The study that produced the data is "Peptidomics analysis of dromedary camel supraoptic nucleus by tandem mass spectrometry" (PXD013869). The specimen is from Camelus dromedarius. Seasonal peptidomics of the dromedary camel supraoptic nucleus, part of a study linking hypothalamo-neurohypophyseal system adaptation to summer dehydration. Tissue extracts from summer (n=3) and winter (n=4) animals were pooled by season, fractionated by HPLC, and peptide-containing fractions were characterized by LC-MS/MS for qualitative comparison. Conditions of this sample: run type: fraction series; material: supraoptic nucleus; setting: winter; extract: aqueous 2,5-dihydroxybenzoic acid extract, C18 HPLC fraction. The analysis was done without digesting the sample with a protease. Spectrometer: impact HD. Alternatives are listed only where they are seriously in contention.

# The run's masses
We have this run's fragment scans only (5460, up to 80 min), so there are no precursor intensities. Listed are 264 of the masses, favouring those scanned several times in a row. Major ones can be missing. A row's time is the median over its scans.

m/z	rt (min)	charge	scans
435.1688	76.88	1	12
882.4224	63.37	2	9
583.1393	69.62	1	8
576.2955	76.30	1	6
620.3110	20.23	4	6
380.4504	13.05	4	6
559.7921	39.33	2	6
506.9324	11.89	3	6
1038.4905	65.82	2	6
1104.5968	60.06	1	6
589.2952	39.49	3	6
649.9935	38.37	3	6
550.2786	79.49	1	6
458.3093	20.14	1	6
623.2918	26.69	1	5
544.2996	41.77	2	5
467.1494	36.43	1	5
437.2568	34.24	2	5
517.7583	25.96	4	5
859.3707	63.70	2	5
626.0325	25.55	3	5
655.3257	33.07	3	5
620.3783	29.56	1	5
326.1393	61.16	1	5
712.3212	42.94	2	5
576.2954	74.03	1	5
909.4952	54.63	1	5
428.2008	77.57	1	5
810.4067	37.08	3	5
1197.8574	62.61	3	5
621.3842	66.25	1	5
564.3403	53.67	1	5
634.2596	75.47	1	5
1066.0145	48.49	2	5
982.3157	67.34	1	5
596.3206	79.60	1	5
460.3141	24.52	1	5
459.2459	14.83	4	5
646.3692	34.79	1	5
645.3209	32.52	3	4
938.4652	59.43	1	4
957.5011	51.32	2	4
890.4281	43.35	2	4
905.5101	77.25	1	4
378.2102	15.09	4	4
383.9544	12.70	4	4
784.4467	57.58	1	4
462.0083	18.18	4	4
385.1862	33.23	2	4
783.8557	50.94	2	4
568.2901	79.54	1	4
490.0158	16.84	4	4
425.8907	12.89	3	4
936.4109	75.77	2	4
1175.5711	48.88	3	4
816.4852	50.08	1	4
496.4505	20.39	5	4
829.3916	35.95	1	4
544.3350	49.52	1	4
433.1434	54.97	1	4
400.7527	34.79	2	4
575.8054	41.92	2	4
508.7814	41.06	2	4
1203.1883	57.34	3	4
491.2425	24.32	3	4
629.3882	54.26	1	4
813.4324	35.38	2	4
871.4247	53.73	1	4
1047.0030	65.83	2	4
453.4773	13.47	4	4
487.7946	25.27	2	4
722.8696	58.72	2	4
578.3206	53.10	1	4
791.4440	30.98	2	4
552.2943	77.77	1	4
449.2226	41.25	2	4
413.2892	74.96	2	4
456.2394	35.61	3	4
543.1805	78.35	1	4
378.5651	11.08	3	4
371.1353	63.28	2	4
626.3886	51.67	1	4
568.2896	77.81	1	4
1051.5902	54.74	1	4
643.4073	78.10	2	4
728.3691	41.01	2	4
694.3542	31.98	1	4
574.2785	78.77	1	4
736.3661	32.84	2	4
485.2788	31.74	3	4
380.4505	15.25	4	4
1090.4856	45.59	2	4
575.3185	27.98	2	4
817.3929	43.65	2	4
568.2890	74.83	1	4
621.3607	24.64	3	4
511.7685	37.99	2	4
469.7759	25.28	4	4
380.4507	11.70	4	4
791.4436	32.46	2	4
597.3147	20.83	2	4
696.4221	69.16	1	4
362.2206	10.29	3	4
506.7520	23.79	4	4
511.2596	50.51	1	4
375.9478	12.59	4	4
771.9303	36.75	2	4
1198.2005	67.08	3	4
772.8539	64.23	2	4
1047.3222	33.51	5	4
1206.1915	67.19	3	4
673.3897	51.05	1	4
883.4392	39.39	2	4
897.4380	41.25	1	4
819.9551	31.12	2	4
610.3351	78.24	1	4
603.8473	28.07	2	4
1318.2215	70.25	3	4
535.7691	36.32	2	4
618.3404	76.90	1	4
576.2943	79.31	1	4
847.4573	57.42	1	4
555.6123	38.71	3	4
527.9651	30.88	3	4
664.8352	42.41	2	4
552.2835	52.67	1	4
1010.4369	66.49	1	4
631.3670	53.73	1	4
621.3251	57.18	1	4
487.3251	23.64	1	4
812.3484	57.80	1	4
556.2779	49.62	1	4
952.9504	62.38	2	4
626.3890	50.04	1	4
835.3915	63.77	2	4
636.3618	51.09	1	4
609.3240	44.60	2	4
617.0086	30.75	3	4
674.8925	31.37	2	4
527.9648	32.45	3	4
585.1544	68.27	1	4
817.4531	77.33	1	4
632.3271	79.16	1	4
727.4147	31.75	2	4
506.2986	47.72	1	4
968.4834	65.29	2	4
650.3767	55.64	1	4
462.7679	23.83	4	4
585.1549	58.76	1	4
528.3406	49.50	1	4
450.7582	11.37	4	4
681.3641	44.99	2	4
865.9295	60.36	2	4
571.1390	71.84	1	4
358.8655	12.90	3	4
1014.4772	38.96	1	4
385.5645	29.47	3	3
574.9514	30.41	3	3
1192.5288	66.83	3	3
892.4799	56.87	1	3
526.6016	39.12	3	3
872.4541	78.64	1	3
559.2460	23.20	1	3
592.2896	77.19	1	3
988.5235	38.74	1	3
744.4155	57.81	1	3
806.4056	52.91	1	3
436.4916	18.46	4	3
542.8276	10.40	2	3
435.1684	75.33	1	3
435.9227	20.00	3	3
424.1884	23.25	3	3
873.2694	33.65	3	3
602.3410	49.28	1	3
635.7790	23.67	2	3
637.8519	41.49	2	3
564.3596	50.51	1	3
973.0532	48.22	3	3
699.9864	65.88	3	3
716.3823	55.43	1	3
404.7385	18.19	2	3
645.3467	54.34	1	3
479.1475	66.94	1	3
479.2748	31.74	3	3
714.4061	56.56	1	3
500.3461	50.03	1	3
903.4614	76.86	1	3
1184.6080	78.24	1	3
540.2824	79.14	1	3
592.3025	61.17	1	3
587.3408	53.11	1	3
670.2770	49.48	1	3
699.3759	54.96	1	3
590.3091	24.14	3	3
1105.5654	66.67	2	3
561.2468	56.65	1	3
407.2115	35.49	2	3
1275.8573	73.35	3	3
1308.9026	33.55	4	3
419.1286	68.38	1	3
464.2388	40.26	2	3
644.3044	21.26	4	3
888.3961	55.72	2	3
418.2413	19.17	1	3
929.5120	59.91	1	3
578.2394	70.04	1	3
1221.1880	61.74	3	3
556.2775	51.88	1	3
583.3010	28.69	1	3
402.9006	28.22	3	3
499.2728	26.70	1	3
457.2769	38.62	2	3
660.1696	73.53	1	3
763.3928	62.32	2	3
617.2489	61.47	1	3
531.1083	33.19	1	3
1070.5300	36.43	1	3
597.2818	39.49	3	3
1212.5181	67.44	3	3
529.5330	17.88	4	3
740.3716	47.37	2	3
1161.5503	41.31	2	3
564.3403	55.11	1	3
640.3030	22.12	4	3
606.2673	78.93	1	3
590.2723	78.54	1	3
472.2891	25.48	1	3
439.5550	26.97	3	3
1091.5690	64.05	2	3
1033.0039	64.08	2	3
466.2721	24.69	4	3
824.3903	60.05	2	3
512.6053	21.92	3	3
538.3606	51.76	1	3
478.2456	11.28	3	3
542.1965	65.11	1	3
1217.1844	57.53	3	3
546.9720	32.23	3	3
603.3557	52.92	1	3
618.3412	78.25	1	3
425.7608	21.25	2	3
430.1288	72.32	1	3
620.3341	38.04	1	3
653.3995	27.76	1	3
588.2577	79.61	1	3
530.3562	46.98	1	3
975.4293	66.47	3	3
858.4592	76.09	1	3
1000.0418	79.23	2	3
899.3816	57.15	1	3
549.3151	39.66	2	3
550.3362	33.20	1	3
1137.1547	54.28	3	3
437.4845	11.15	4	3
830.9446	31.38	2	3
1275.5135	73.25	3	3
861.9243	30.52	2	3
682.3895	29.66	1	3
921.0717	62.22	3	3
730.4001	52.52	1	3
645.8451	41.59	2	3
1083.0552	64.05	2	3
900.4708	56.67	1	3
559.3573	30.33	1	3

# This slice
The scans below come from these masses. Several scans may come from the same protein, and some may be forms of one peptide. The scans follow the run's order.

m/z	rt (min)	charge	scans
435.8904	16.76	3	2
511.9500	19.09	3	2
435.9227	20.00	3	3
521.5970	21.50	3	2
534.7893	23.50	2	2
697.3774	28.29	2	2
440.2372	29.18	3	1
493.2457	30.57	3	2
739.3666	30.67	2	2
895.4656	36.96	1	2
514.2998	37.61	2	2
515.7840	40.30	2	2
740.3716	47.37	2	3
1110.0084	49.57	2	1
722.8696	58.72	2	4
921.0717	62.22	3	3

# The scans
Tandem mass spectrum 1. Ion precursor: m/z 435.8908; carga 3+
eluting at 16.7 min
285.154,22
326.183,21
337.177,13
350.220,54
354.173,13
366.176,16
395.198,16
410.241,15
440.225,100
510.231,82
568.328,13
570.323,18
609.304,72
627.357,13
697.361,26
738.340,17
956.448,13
Candidates, best first:
1. VHLSGDEKNAVH [probable, 90%]
From: Hemoglobin subunit beta (HBB, P68231) (or a close relative)
Peak annotations:
mz,ion
285.154,NAV internal
326.183,y_3+
350.220,b_3+
440.225,y_4+
568.328,y_5+
609.304,b_6+
697.361,y_6+
738.340,b_7+
956.448,y_9+

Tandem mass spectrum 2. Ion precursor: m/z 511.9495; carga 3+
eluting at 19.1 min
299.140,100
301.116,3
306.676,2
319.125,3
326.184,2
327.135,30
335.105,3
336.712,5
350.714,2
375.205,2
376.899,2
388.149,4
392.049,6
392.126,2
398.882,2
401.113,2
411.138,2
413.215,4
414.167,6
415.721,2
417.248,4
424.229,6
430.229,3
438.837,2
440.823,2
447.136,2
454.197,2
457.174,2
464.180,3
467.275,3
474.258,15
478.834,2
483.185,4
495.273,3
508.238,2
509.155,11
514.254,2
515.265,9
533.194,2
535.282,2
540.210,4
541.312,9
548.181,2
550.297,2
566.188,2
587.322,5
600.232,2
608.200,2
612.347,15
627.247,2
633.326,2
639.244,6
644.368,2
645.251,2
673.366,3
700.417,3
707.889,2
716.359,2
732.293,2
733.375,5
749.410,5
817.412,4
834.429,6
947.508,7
Candidates, best first:
1. NKRSTITSREIQT [probable, 90%]
From: Histone H2B (Cadr_000022287, A0A5N4CRF9)
Peak annotations:
mz,ion
474.258,y_8++
587.322,b_5+
700.417,b_6+
707.889,b_12++
716.359,y_6-NH3+
733.375,y_6+
817.412,y_7-NH3+
834.429,y_7+
947.508,y_8+

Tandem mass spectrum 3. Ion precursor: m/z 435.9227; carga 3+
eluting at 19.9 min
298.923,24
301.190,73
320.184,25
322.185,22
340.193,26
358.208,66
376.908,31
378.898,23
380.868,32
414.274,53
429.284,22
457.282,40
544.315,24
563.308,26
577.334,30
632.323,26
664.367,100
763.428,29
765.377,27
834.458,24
Candidates, best first:
1. GKTGKAVSYLGPK [confident, 99%]
From: Copper transport protein ATOX1 (Cadr_000004922, A0A5N4ECW3)
Peak annotations:
mz,ion
301.190,y_3+
358.208,TGKA internal
414.274,y_4+
577.334,y_5+
664.367,y_6+
763.428,y_7+
834.458,y_8+

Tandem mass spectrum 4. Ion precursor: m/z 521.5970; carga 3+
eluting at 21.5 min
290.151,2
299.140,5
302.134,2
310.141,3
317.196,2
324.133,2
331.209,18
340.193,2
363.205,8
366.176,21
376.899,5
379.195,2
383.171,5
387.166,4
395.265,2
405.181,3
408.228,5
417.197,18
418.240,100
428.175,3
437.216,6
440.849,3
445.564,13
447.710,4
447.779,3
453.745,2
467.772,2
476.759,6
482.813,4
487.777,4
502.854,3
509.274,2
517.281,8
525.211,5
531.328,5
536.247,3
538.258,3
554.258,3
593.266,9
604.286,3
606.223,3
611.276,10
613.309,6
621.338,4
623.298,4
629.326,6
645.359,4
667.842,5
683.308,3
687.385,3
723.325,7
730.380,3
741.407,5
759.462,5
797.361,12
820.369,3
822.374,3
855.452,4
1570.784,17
Candidates, best first:
1. LDHASSPNKRFYQ [confident, 99%]
From: Trifunctional enzyme subunit alpha, mitochondrial (Cadr_000017907, A0A5N4D6I3)
Peak annotations:
mz,ion
310.141,y_2+
366.176,b_3+
437.216,b_4+
476.759,y_7++
593.266,b_6-H2O+
611.276,b_6+
613.309,y_4+
667.842,y_11++
741.407,y_5+
822.374,b_8+
855.452,y_6+

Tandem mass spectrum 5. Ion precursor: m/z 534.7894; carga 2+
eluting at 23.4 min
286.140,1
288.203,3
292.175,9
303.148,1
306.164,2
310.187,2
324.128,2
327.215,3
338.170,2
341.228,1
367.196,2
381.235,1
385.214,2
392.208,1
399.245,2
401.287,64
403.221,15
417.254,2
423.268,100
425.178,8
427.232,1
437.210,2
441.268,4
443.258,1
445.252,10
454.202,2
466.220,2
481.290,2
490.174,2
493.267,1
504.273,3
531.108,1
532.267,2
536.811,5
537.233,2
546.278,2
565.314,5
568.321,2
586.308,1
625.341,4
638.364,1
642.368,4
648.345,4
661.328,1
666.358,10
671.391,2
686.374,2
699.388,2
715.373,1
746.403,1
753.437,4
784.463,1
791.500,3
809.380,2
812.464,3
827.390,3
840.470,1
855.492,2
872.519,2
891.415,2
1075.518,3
Candidates, best first:
1. KIGEHTPSSL [likely, 80%]
2. none of these [unlikely, 20%]
Peak annotations:
mz,ion
306.164,y_3+
385.214,y_4-H2O+
403.221,y_4+
504.273,y_5+
565.314,b_5+
638.364,a_6+
648.345,b_6-H2O+
666.358,b_6+
809.380,y_8-H2O+
827.390,y_8+

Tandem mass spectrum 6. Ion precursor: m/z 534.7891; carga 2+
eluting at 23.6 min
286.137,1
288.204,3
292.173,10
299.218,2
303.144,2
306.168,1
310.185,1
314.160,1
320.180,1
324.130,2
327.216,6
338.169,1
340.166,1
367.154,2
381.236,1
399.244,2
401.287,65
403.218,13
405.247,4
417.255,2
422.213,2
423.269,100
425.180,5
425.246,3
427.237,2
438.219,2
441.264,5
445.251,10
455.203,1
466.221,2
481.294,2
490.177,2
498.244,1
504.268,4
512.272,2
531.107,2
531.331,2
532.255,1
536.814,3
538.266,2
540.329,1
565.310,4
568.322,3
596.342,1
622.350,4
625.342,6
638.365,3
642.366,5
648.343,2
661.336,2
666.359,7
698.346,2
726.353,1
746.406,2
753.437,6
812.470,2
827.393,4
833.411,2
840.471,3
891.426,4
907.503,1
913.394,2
Candidates, best first:
1. KIGEHTPSSL [likely, 75%]
2. none of these [unlikely, 25%]
Peak annotations:
mz,ion
306.168,y_3+
403.218,y_4+
504.268,y_5+
565.310,b_5+
638.365,a_6+
648.343,b_6-H2O+
666.359,b_6+
827.393,y_8+
833.411,b_8-NH3+

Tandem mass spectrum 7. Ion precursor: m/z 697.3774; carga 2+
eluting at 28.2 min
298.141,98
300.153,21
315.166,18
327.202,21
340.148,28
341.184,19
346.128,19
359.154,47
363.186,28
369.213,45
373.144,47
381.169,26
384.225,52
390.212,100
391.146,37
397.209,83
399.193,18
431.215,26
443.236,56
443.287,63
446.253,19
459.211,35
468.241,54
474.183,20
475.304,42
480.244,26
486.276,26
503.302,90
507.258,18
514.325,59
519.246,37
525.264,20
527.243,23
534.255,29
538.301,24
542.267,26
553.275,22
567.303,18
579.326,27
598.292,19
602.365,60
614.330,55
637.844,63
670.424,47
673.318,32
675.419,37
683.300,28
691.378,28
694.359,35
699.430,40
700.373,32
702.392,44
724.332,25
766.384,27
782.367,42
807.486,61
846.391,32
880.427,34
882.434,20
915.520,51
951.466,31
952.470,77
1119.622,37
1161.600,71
Candidates, best first:
1. ISEEQHRAPLIT [confident, 99%]
From: Reticulon-1 (Cadr_000006044, A0A5N4E0M7)
Peak annotations:
mz,ion
327.202,y_6-NH3++
346.128,SEE internal
431.215,a_4+
443.287,y_4+
459.211,b_4+
474.183,SEEQ internal
514.325,y_5+
637.844,b_11++
670.424,y_6+
724.332,b_6+
807.486,y_7+
880.427,b_7+
951.466,b_8+
1161.600,b_10+

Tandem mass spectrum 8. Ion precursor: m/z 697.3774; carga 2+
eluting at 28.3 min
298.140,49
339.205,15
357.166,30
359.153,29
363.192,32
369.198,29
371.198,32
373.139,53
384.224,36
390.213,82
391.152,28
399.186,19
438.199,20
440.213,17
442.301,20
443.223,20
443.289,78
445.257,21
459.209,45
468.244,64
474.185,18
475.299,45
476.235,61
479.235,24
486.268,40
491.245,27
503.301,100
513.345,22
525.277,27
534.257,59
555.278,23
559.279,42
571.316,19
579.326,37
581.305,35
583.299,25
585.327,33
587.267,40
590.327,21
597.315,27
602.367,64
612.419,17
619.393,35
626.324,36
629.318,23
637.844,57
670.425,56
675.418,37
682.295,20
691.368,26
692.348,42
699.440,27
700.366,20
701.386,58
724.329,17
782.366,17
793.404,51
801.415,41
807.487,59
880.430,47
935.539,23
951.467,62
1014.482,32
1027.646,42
The same precursor as scan 7 and at about the same time. The peaks in common include scan 7's b_4+, b_6+, b_7+, b_8+, b_11++, y_4+, y_6+ and y_7+.
Candidates, best first:
1. ISEEQHRAPLIT [confident, 99%]
From: Reticulon-1 (Cadr_000006044, A0A5N4E0M7)
Peak annotations:
mz,ion
443.289,y_4+
459.209,b_4+
474.185,SEEQ internal
476.235,b_8++
581.305,b_10++
587.267,b_5+
597.315,y_10++
637.844,b_11++
670.425,y_6+
724.329,b_6+
807.487,y_7+
880.430,b_7+
935.539,y_8+
951.467,b_8+

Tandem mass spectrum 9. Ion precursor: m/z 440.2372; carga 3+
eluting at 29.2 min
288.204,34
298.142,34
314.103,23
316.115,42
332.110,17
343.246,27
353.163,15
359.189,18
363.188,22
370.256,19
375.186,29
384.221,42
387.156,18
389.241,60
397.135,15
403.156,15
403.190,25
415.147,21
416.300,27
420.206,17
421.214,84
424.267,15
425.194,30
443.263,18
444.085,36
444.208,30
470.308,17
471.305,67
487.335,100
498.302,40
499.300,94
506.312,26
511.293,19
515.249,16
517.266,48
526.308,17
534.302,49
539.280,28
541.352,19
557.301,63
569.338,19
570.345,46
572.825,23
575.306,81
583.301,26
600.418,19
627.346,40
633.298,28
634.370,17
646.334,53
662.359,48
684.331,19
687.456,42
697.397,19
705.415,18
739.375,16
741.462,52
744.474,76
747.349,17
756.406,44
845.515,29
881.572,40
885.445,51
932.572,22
Candidates, best first:
1. AADESTGSIAKRL [confident, 99%]
From: Fructose-bisphosphate aldolase (Cadr_000023894, A0A5N4CX23)
Peak annotations:
mz,ion
288.204,y_2+
387.156,b_4+
416.300,y_3+
470.308,y_4-NH3+
487.335,y_4+
600.418,y_5+
687.456,y_6+
744.474,y_7+
845.515,y_8+

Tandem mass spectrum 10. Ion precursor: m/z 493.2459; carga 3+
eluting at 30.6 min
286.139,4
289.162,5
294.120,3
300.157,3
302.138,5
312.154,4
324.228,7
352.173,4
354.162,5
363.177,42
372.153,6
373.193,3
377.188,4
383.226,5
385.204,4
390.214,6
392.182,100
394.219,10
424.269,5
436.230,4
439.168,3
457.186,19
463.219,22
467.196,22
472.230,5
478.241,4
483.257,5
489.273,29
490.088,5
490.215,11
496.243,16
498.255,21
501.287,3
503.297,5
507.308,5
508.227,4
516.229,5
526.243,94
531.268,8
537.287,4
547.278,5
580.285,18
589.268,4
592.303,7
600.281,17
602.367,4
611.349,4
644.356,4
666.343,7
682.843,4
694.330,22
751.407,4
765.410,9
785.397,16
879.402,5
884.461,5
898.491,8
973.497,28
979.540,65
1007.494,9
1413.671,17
Candidates, best first:
1. (+42.01)-ASGNAHIGKHAPEF [confident, 99%]
From: Peroxiredoxin-2 (Cadr_000025443, A0A5N4CLE1)
Peak annotations:
mz,ion
372.153,b_4+
392.182,y_3+
394.219,GKHA internal
436.230,NAHI internal
463.219,y_4+
592.303,b_12++
600.281,y_5+
682.843,y_13++
785.397,y_7+
898.491,y_8+

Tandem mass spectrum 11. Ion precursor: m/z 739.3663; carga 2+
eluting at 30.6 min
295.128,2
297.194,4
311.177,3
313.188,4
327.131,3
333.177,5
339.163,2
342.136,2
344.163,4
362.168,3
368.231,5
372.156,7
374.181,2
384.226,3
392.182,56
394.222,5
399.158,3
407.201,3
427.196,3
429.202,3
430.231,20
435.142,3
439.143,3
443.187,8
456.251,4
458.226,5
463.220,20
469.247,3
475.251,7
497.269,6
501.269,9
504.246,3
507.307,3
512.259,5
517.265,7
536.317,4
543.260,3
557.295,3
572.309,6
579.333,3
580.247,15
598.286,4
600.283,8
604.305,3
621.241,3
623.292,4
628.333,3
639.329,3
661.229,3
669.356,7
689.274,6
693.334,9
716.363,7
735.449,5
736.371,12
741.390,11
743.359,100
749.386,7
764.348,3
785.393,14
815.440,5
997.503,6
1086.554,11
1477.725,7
The same neutral mass as scan 10, in a different charge state and at about the same time. Shared peaks include that scan's b_4+, y_3+, y_4+, y_5+ and y_7+.
Candidates, best first:
1. (+42.01)-ASGNAHIGKHAPEF [confident, 99%]
From: Peroxiredoxin-2 (Cadr_000025443, A0A5N4CLE1)
Peak annotations:
mz,ion
295.128,y_2+
372.156,b_4+
392.182,y_3+
394.222,GKHA internal
443.187,b_5+
463.220,y_4+
580.247,b_6+
600.283,y_5+
639.329,y_12++
693.334,b_7+
785.393,y_7+
997.503,b_10-H2O+
1086.554,b_11+
1477.725,precursor+

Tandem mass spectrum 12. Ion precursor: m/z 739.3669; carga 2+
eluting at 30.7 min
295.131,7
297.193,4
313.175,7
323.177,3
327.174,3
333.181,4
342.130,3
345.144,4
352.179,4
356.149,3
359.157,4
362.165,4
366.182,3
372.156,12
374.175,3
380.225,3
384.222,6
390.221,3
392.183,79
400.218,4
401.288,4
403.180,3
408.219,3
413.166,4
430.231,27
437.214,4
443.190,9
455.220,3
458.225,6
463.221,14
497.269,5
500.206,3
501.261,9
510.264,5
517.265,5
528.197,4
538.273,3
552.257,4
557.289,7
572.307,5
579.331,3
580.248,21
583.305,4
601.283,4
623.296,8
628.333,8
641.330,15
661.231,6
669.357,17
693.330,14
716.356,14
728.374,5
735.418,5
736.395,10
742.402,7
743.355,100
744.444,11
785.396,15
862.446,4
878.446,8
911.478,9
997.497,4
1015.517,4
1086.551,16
The same precursor as scan 11 and at about the same time. Recurring here: scan 11's b_5+, b_6+, b_7+, b_11+, y_2+, y_3+, y_4+ and y_7+.
Candidates, best first:
1. (+42.01)-ASGNAHIGKHAPEF [confident, 99%]
From: Peroxiredoxin-2 (Cadr_000025443, A0A5N4CLE1)
Peak annotations:
mz,ion
295.131,y_2+
372.156,b_4+
374.175,y_3-H2O+
392.183,y_3+
443.190,b_5+
463.221,y_4+
552.257,a_6+
580.248,b_6+
583.305,b_12-H2O++
693.330,b_7+
728.374,y_6+
785.396,y_7+
878.446,b_9+
997.497,b_10-H2O+
1015.517,b_10+
1086.551,b_11+

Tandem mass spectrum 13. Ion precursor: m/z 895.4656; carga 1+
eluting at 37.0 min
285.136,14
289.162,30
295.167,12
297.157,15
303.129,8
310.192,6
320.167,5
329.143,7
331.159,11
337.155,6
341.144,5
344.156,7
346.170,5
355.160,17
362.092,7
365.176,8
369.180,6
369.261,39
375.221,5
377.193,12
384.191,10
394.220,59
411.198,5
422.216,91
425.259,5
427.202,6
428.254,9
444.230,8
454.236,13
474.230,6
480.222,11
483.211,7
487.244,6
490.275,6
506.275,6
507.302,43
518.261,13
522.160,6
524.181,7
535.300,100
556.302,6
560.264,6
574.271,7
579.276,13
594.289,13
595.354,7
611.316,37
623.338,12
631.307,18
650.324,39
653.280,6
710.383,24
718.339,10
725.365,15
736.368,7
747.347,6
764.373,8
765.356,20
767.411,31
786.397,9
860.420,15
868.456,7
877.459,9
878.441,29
Candidates, best first:
1. GLNHLDNL [probable, 95%]
From: Hemoglobin subunit beta (HBB, P68231) (or a close relative)
Peak annotations:
mz,ion
394.220,a_4+
422.216,b_4+
480.222,NHLD internal
507.302,a_5+
535.300,b_5+
594.289,y_5-NH3+
611.316,y_5+
650.324,b_6+
725.365,y_6+
747.347,b_7-NH3+
764.373,b_7+
877.459,precursor-H2O+
878.441,precursor-NH3+

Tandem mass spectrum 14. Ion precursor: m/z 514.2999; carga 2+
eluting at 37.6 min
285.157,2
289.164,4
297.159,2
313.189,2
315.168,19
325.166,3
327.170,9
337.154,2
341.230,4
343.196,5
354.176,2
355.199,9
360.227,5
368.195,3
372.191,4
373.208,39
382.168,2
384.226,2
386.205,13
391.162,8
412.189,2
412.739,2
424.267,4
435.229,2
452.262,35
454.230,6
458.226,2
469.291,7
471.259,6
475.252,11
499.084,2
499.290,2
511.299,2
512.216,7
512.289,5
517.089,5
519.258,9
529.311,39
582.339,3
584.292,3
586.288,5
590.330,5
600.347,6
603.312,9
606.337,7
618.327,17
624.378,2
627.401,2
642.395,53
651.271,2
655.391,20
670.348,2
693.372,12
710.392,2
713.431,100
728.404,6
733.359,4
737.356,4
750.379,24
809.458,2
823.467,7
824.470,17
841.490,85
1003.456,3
Candidates, best first:
1. SVQALRPGSL [confident, 98%]
From: Tenascin-R (Tenascin-R, A0A5N4CQD6)
Peak annotations:
mz,ion
297.159,b_3-H2O+
313.189,y_6-NH3++
315.168,b_3+
341.230,ALR internal
355.199,y_4-H2O+
368.195,b_4-H2O+
373.208,y_4+
386.205,b_4+
412.739,y_8-NH3++
424.267,LRPG internal
469.291,QALR internal
499.290,b_5+
511.299,y_5-H2O+
512.289,y_5-NH3+
529.311,y_5+
624.378,y_6-H2O+
642.395,y_6+
655.391,b_6+
713.431,y_7+
809.458,b_8+
824.470,y_8-NH3+
841.490,y_8+

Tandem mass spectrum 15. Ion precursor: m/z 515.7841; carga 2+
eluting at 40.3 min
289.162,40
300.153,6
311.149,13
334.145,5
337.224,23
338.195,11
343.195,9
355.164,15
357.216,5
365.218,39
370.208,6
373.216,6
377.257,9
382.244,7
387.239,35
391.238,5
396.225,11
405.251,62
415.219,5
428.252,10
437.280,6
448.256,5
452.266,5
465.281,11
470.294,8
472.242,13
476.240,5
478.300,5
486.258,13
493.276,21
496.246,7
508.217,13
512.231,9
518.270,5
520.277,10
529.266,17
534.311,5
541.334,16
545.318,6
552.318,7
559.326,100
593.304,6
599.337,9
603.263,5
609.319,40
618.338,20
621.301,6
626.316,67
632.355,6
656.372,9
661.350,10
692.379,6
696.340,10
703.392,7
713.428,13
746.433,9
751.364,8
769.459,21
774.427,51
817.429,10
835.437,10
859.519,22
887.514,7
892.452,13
Candidates, best first:
1. KYLPGPLQD [probable, 95%]
From: Complexin-1 (Cadr_000002409, A0A5N4EI57)
Peak annotations:
mz,ion
365.218,LPGP internal
377.257,a_3+
387.239,b_3-H2O+
396.225,GPLQ internal
405.251,b_3+
472.242,y_4+
493.276,PGPLQ internal
529.266,y_5+
559.326,b_5+
626.316,y_6+
769.459,b_7+

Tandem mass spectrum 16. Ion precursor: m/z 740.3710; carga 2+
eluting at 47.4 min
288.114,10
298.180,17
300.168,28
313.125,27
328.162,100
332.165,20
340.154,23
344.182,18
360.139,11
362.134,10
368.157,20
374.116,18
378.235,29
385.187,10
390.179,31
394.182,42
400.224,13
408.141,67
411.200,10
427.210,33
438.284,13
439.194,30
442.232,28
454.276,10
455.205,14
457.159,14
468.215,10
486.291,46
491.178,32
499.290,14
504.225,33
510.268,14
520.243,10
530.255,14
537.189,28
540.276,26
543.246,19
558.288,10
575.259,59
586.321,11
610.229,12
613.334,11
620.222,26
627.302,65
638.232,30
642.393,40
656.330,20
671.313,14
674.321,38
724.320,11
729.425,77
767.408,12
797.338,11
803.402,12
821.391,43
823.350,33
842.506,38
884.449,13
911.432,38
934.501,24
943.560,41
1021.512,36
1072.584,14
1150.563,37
Candidates, best first:
1. YDEETLSRPLSVA [confident, 99%]
From: Sphingomyelin phosphodiesterase (Cadr_000015031, A0A5N4DP24)
Peak annotations:
mz,ion
344.182,ETL internal
360.139,EET internal
374.116,DEE internal
408.141,b_3+
454.276,LSRP internal
486.291,y_5+
537.189,b_4+
620.222,b_5-H2O+
638.232,b_5+
642.393,y_6+
729.425,y_7+
842.506,y_8+
943.560,y_9+
1072.584,y_10+

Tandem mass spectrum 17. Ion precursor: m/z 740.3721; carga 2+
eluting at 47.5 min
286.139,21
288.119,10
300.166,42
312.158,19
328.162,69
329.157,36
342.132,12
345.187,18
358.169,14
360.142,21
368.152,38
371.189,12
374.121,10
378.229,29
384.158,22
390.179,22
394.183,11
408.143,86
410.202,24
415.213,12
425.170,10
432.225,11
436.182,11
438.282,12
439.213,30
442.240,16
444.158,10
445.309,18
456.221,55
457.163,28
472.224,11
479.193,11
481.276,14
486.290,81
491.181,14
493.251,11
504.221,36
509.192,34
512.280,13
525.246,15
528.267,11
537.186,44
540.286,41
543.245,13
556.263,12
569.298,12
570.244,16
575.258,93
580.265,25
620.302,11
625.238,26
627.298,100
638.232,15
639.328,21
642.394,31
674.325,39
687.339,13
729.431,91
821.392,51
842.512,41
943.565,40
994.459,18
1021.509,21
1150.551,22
The same precursor as scan 16 and at about the same time. The peaks in common include scan 16's b_3+, b_4+, b_5+, y_5+, y_6+, y_7+, y_8+ and y_9+.
Candidates, best first:
1. YDEETLSRPLSVA [confident, 99%]
From: Sphingomyelin phosphodiesterase (Cadr_000015031, A0A5N4DP24)
Peak annotations:
mz,ion
342.132,EET-H2O internal
360.142,EET internal
374.121,DEE internal
408.143,b_3+
486.290,y_5+
509.192,a_4+
537.186,b_4+
638.232,b_5+
642.394,y_6+
687.339,b_12-NH3++
729.431,y_7+
842.512,y_8+
943.565,y_9+
994.459,b_8+

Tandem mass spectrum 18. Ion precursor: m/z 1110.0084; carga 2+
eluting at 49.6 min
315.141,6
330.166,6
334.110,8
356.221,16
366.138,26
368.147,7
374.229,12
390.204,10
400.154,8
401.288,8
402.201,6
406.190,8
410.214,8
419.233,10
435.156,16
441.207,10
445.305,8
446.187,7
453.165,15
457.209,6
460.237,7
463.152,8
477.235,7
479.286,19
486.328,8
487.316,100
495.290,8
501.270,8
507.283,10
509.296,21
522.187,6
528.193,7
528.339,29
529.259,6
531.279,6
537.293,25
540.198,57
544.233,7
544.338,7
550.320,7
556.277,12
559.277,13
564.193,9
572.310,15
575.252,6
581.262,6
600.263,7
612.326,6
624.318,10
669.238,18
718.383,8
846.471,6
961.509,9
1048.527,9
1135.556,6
Candidates, best first:
1. IFESIQKDSSSTNLESMDTS [confident, 99%]
From: Cullin-associated NEDD8-dissociated protein 1 (Cadr_000017032, A0A5N4DFA8)
Peak annotations:
mz,ion
330.166,ESI internal
390.204,b_3+
435.156,y_4-H2O+
453.165,y_4+
463.152,ESMD internal
477.235,b_4+
522.187,y_5-H2O+
540.198,y_5+
559.277,b_10-H2O++
572.310,b_5-H2O+
669.238,y_6+
718.383,b_6+
846.471,b_7+
961.509,b_8+
1048.527,b_9+
1135.556,b_10+

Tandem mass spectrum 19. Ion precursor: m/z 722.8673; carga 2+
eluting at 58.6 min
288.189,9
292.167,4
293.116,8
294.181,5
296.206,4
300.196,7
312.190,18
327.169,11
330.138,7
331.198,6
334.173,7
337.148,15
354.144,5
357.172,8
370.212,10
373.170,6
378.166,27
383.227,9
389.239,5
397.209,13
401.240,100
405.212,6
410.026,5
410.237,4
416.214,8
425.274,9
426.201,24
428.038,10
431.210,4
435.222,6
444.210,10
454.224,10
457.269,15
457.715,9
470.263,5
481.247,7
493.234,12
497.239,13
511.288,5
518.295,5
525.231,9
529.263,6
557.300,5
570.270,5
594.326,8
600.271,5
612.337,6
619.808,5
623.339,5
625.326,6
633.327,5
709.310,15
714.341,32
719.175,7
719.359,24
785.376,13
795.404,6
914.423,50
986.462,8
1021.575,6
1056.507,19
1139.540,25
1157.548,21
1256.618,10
Candidates, best first:
1. (+42.01)-SAEREVAEAATVVA [confident, 99%]
From: Synaptic vesicle membrane protein VAT-1 homolog (Cadr_000019553, A0A5N4D173)
Peak annotations:
mz,ion
288.189,y_3+
373.170,EAAT internal
389.239,y_4+
457.715,b_8++
493.234,b_9++
570.270,b_11-H2O++
619.808,b_12-H2O++
714.341,b_6+
785.376,b_7+
914.423,b_8+
1056.507,b_10+
1139.540,b_11-H2O+
1157.548,b_11+
1256.618,b_12+

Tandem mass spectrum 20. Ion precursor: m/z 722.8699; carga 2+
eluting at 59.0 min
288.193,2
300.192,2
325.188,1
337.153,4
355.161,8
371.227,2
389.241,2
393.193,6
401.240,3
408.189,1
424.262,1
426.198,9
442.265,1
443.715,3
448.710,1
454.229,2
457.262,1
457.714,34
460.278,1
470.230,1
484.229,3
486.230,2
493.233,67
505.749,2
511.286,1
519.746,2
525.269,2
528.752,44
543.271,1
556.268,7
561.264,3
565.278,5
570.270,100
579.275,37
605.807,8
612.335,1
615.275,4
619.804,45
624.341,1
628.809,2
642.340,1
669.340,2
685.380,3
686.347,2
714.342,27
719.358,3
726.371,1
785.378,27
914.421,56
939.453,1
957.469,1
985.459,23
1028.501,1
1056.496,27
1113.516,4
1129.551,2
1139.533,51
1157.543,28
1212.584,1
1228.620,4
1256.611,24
The same precursor as scan 19 and at about the same time. The peaks in common include that scan's b_8+, b_8++, b_9++, b_10+, b_11+, b_12+, y_3+ and y_4+.
Candidates, best first:
1. (+42.01)-SAEREVAEAATVVA [confident, 99%]
From: Synaptic vesicle membrane protein VAT-1 homolog (Cadr_000019553, A0A5N4D173)
Peak annotations:
mz,ion
288.193,y_3+
300.192,TVV internal
371.227,y_4-H2O+
389.241,y_4+
393.193,b_7++
442.265,y_5-H2O+
448.710,b_8-H2O++
457.714,b_8++
460.278,y_5+
484.229,b_9-H2O++
486.230,b_4+
493.233,b_9++
519.746,b_10-H2O++
528.752,b_10++
570.270,b_11-H2O++
579.275,b_11++
615.275,b_5+
619.804,b_12-H2O++
628.809,b_12++
642.340,y_7-H2O+
669.340,b_13-H2O++
686.347,a_6+
714.342,b_6+
785.378,b_7+
914.421,b_8+
957.469,a_9+
985.459,b_9+
1028.501,a_10+
1056.496,b_10+
1129.551,a_11+
1139.533,b_11-H2O+
1157.543,b_11+
1228.620,a_12+
1256.611,b_12+

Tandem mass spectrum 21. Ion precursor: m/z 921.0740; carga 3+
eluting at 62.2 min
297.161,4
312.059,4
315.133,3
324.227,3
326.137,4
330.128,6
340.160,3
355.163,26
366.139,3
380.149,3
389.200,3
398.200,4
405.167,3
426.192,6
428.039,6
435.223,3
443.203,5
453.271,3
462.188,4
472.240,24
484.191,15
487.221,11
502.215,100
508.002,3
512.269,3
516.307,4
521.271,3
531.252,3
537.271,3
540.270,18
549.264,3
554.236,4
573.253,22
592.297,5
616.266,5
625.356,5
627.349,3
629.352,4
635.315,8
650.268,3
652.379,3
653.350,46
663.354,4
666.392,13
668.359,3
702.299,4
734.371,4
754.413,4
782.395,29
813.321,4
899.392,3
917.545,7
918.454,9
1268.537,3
Candidates, best first:
1. AEEPLIEPLM(+15.99)EPEGESYEEAPQEE [probable, 90%]
From: Beta-synuclein (Cadr_000025806, A0A5N4CLT3)
Peak annotations:
mz,ion
324.227,PLI internal
330.128,b_3+
355.163,PQE internal
380.149,ESY internal
405.167,y_3+
453.271,EPLI internal
487.221,EPLM(+15.99) internal
502.215,y_4+
512.269,a_5+
540.270,b_5+
573.253,y_5+
625.356,a_6+
653.350,b_6+
702.299,y_6+
782.395,b_7+
813.321,y_7-H2O+

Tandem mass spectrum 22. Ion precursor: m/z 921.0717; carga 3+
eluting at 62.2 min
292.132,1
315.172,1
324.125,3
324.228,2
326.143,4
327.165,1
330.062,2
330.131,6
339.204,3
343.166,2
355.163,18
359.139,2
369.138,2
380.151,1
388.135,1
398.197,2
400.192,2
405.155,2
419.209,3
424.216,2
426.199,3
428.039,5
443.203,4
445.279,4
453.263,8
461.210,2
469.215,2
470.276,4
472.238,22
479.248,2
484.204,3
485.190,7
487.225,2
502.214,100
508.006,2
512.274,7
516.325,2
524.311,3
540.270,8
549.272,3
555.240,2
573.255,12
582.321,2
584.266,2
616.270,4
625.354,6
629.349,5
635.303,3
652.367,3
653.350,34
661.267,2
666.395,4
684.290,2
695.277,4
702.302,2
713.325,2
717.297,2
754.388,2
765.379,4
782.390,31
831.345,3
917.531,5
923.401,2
Same precursor as scan 21 and at about the same time. Shared peaks include scan 21's b_3+, b_5+, b_6+, b_7+, y_4+, y_5+ and y_6+.
Candidates, best first:
1. AEEPLIEPLM(+15.99)EPEGESYEEAPQEE [probable, 90%]
From: Beta-synuclein (Cadr_000025806, A0A5N4CLT3)
Peak annotations:
mz,ion
324.228,PLI internal
330.131,b_3+
355.163,PQE internal
388.135,y_3-NH3+
405.155,y_3+
426.199,EAPQ internal
484.204,y_4-H2O+
485.190,y_4-NH3+
487.225,EPLM(+15.99) internal
502.214,y_4+
512.274,a_5+
540.270,b_5+
555.240,y_5-H2O+
573.255,y_5+
625.354,a_6+
653.350,b_6+
684.290,y_6-H2O+
702.302,y_6+
713.325,PLM(+15.99)EPE internal
782.390,b_7+
831.345,y_7+

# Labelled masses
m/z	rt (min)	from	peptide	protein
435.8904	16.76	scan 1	VHLSGDEKNAVH	HBB (or a close relative)
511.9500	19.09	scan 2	NKRSTITSREIQT	Histone H2B (A0A5N4CRF9)
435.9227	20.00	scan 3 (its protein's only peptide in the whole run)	GKTGKAVSYLGPK	Copper transport protein ATOX1 (A0A5N4ECW3) (rests on one peptide)
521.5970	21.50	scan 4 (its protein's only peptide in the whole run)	LDHASSPNKRFYQ	Trifunctional enzyme subunit alpha, mitochondrial (A0A5N4D6I3) (rests on one peptide)
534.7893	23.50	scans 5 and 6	KIGEHTPSSL (uncertain)	-
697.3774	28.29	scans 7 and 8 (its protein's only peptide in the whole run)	ISEEQHRAPLIT	Reticulon-1 (A0A5N4E0M7) (rests on one peptide)
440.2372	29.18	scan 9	AADESTGSIAKRL	Fructose-bisphosphate aldolase (A0A5N4CX23)
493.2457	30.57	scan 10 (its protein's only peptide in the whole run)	(+42.01)-ASGNAHIGKHAPEF	Peroxiredoxin-2 (A0A5N4CLE1) (rests on one peptide)
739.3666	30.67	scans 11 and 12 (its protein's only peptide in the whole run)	(+42.01)-ASGNAHIGKHAPEF	Peroxiredoxin-2 (A0A5N4CLE1) (rests on one peptide)
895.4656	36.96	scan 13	GLNHLDNL	HBB (or a close relative)
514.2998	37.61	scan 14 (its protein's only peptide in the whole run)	SVQALRPGSL	Tenascin-R (rests on one peptide)
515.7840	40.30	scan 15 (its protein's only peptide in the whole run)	KYLPGPLQD	Complexin-1 (A0A5N4EI57) (rests on one peptide)
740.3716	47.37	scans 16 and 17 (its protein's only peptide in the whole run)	YDEETLSRPLSVA	Sphingomyelin phosphodiesterase (A0A5N4DP24) (rests on one peptide)
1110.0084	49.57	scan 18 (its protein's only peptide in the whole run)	IFESIQKDSSSTNLESMDTS	Cullin-associated NEDD8-dissociated protein 1 (A0A5N4DFA8) (rests on one peptide)
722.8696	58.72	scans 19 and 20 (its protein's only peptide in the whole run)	(+42.01)-SAEREVAEAATVVA	Synaptic vesicle membrane protein VAT-1 homolog (A0A5N4D173) (rests on one peptide)
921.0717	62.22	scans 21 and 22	AEEPLIEPLM(+15.99)EPEGESYEEAPQEE	Beta-synuclein (A0A5N4CLT3)

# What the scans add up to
- Scans 1 and 13: 2 peptides of Hemoglobin subunit beta (HBB, P68231). These scans cover residues 2-13 and 75-82 of its 147 residues.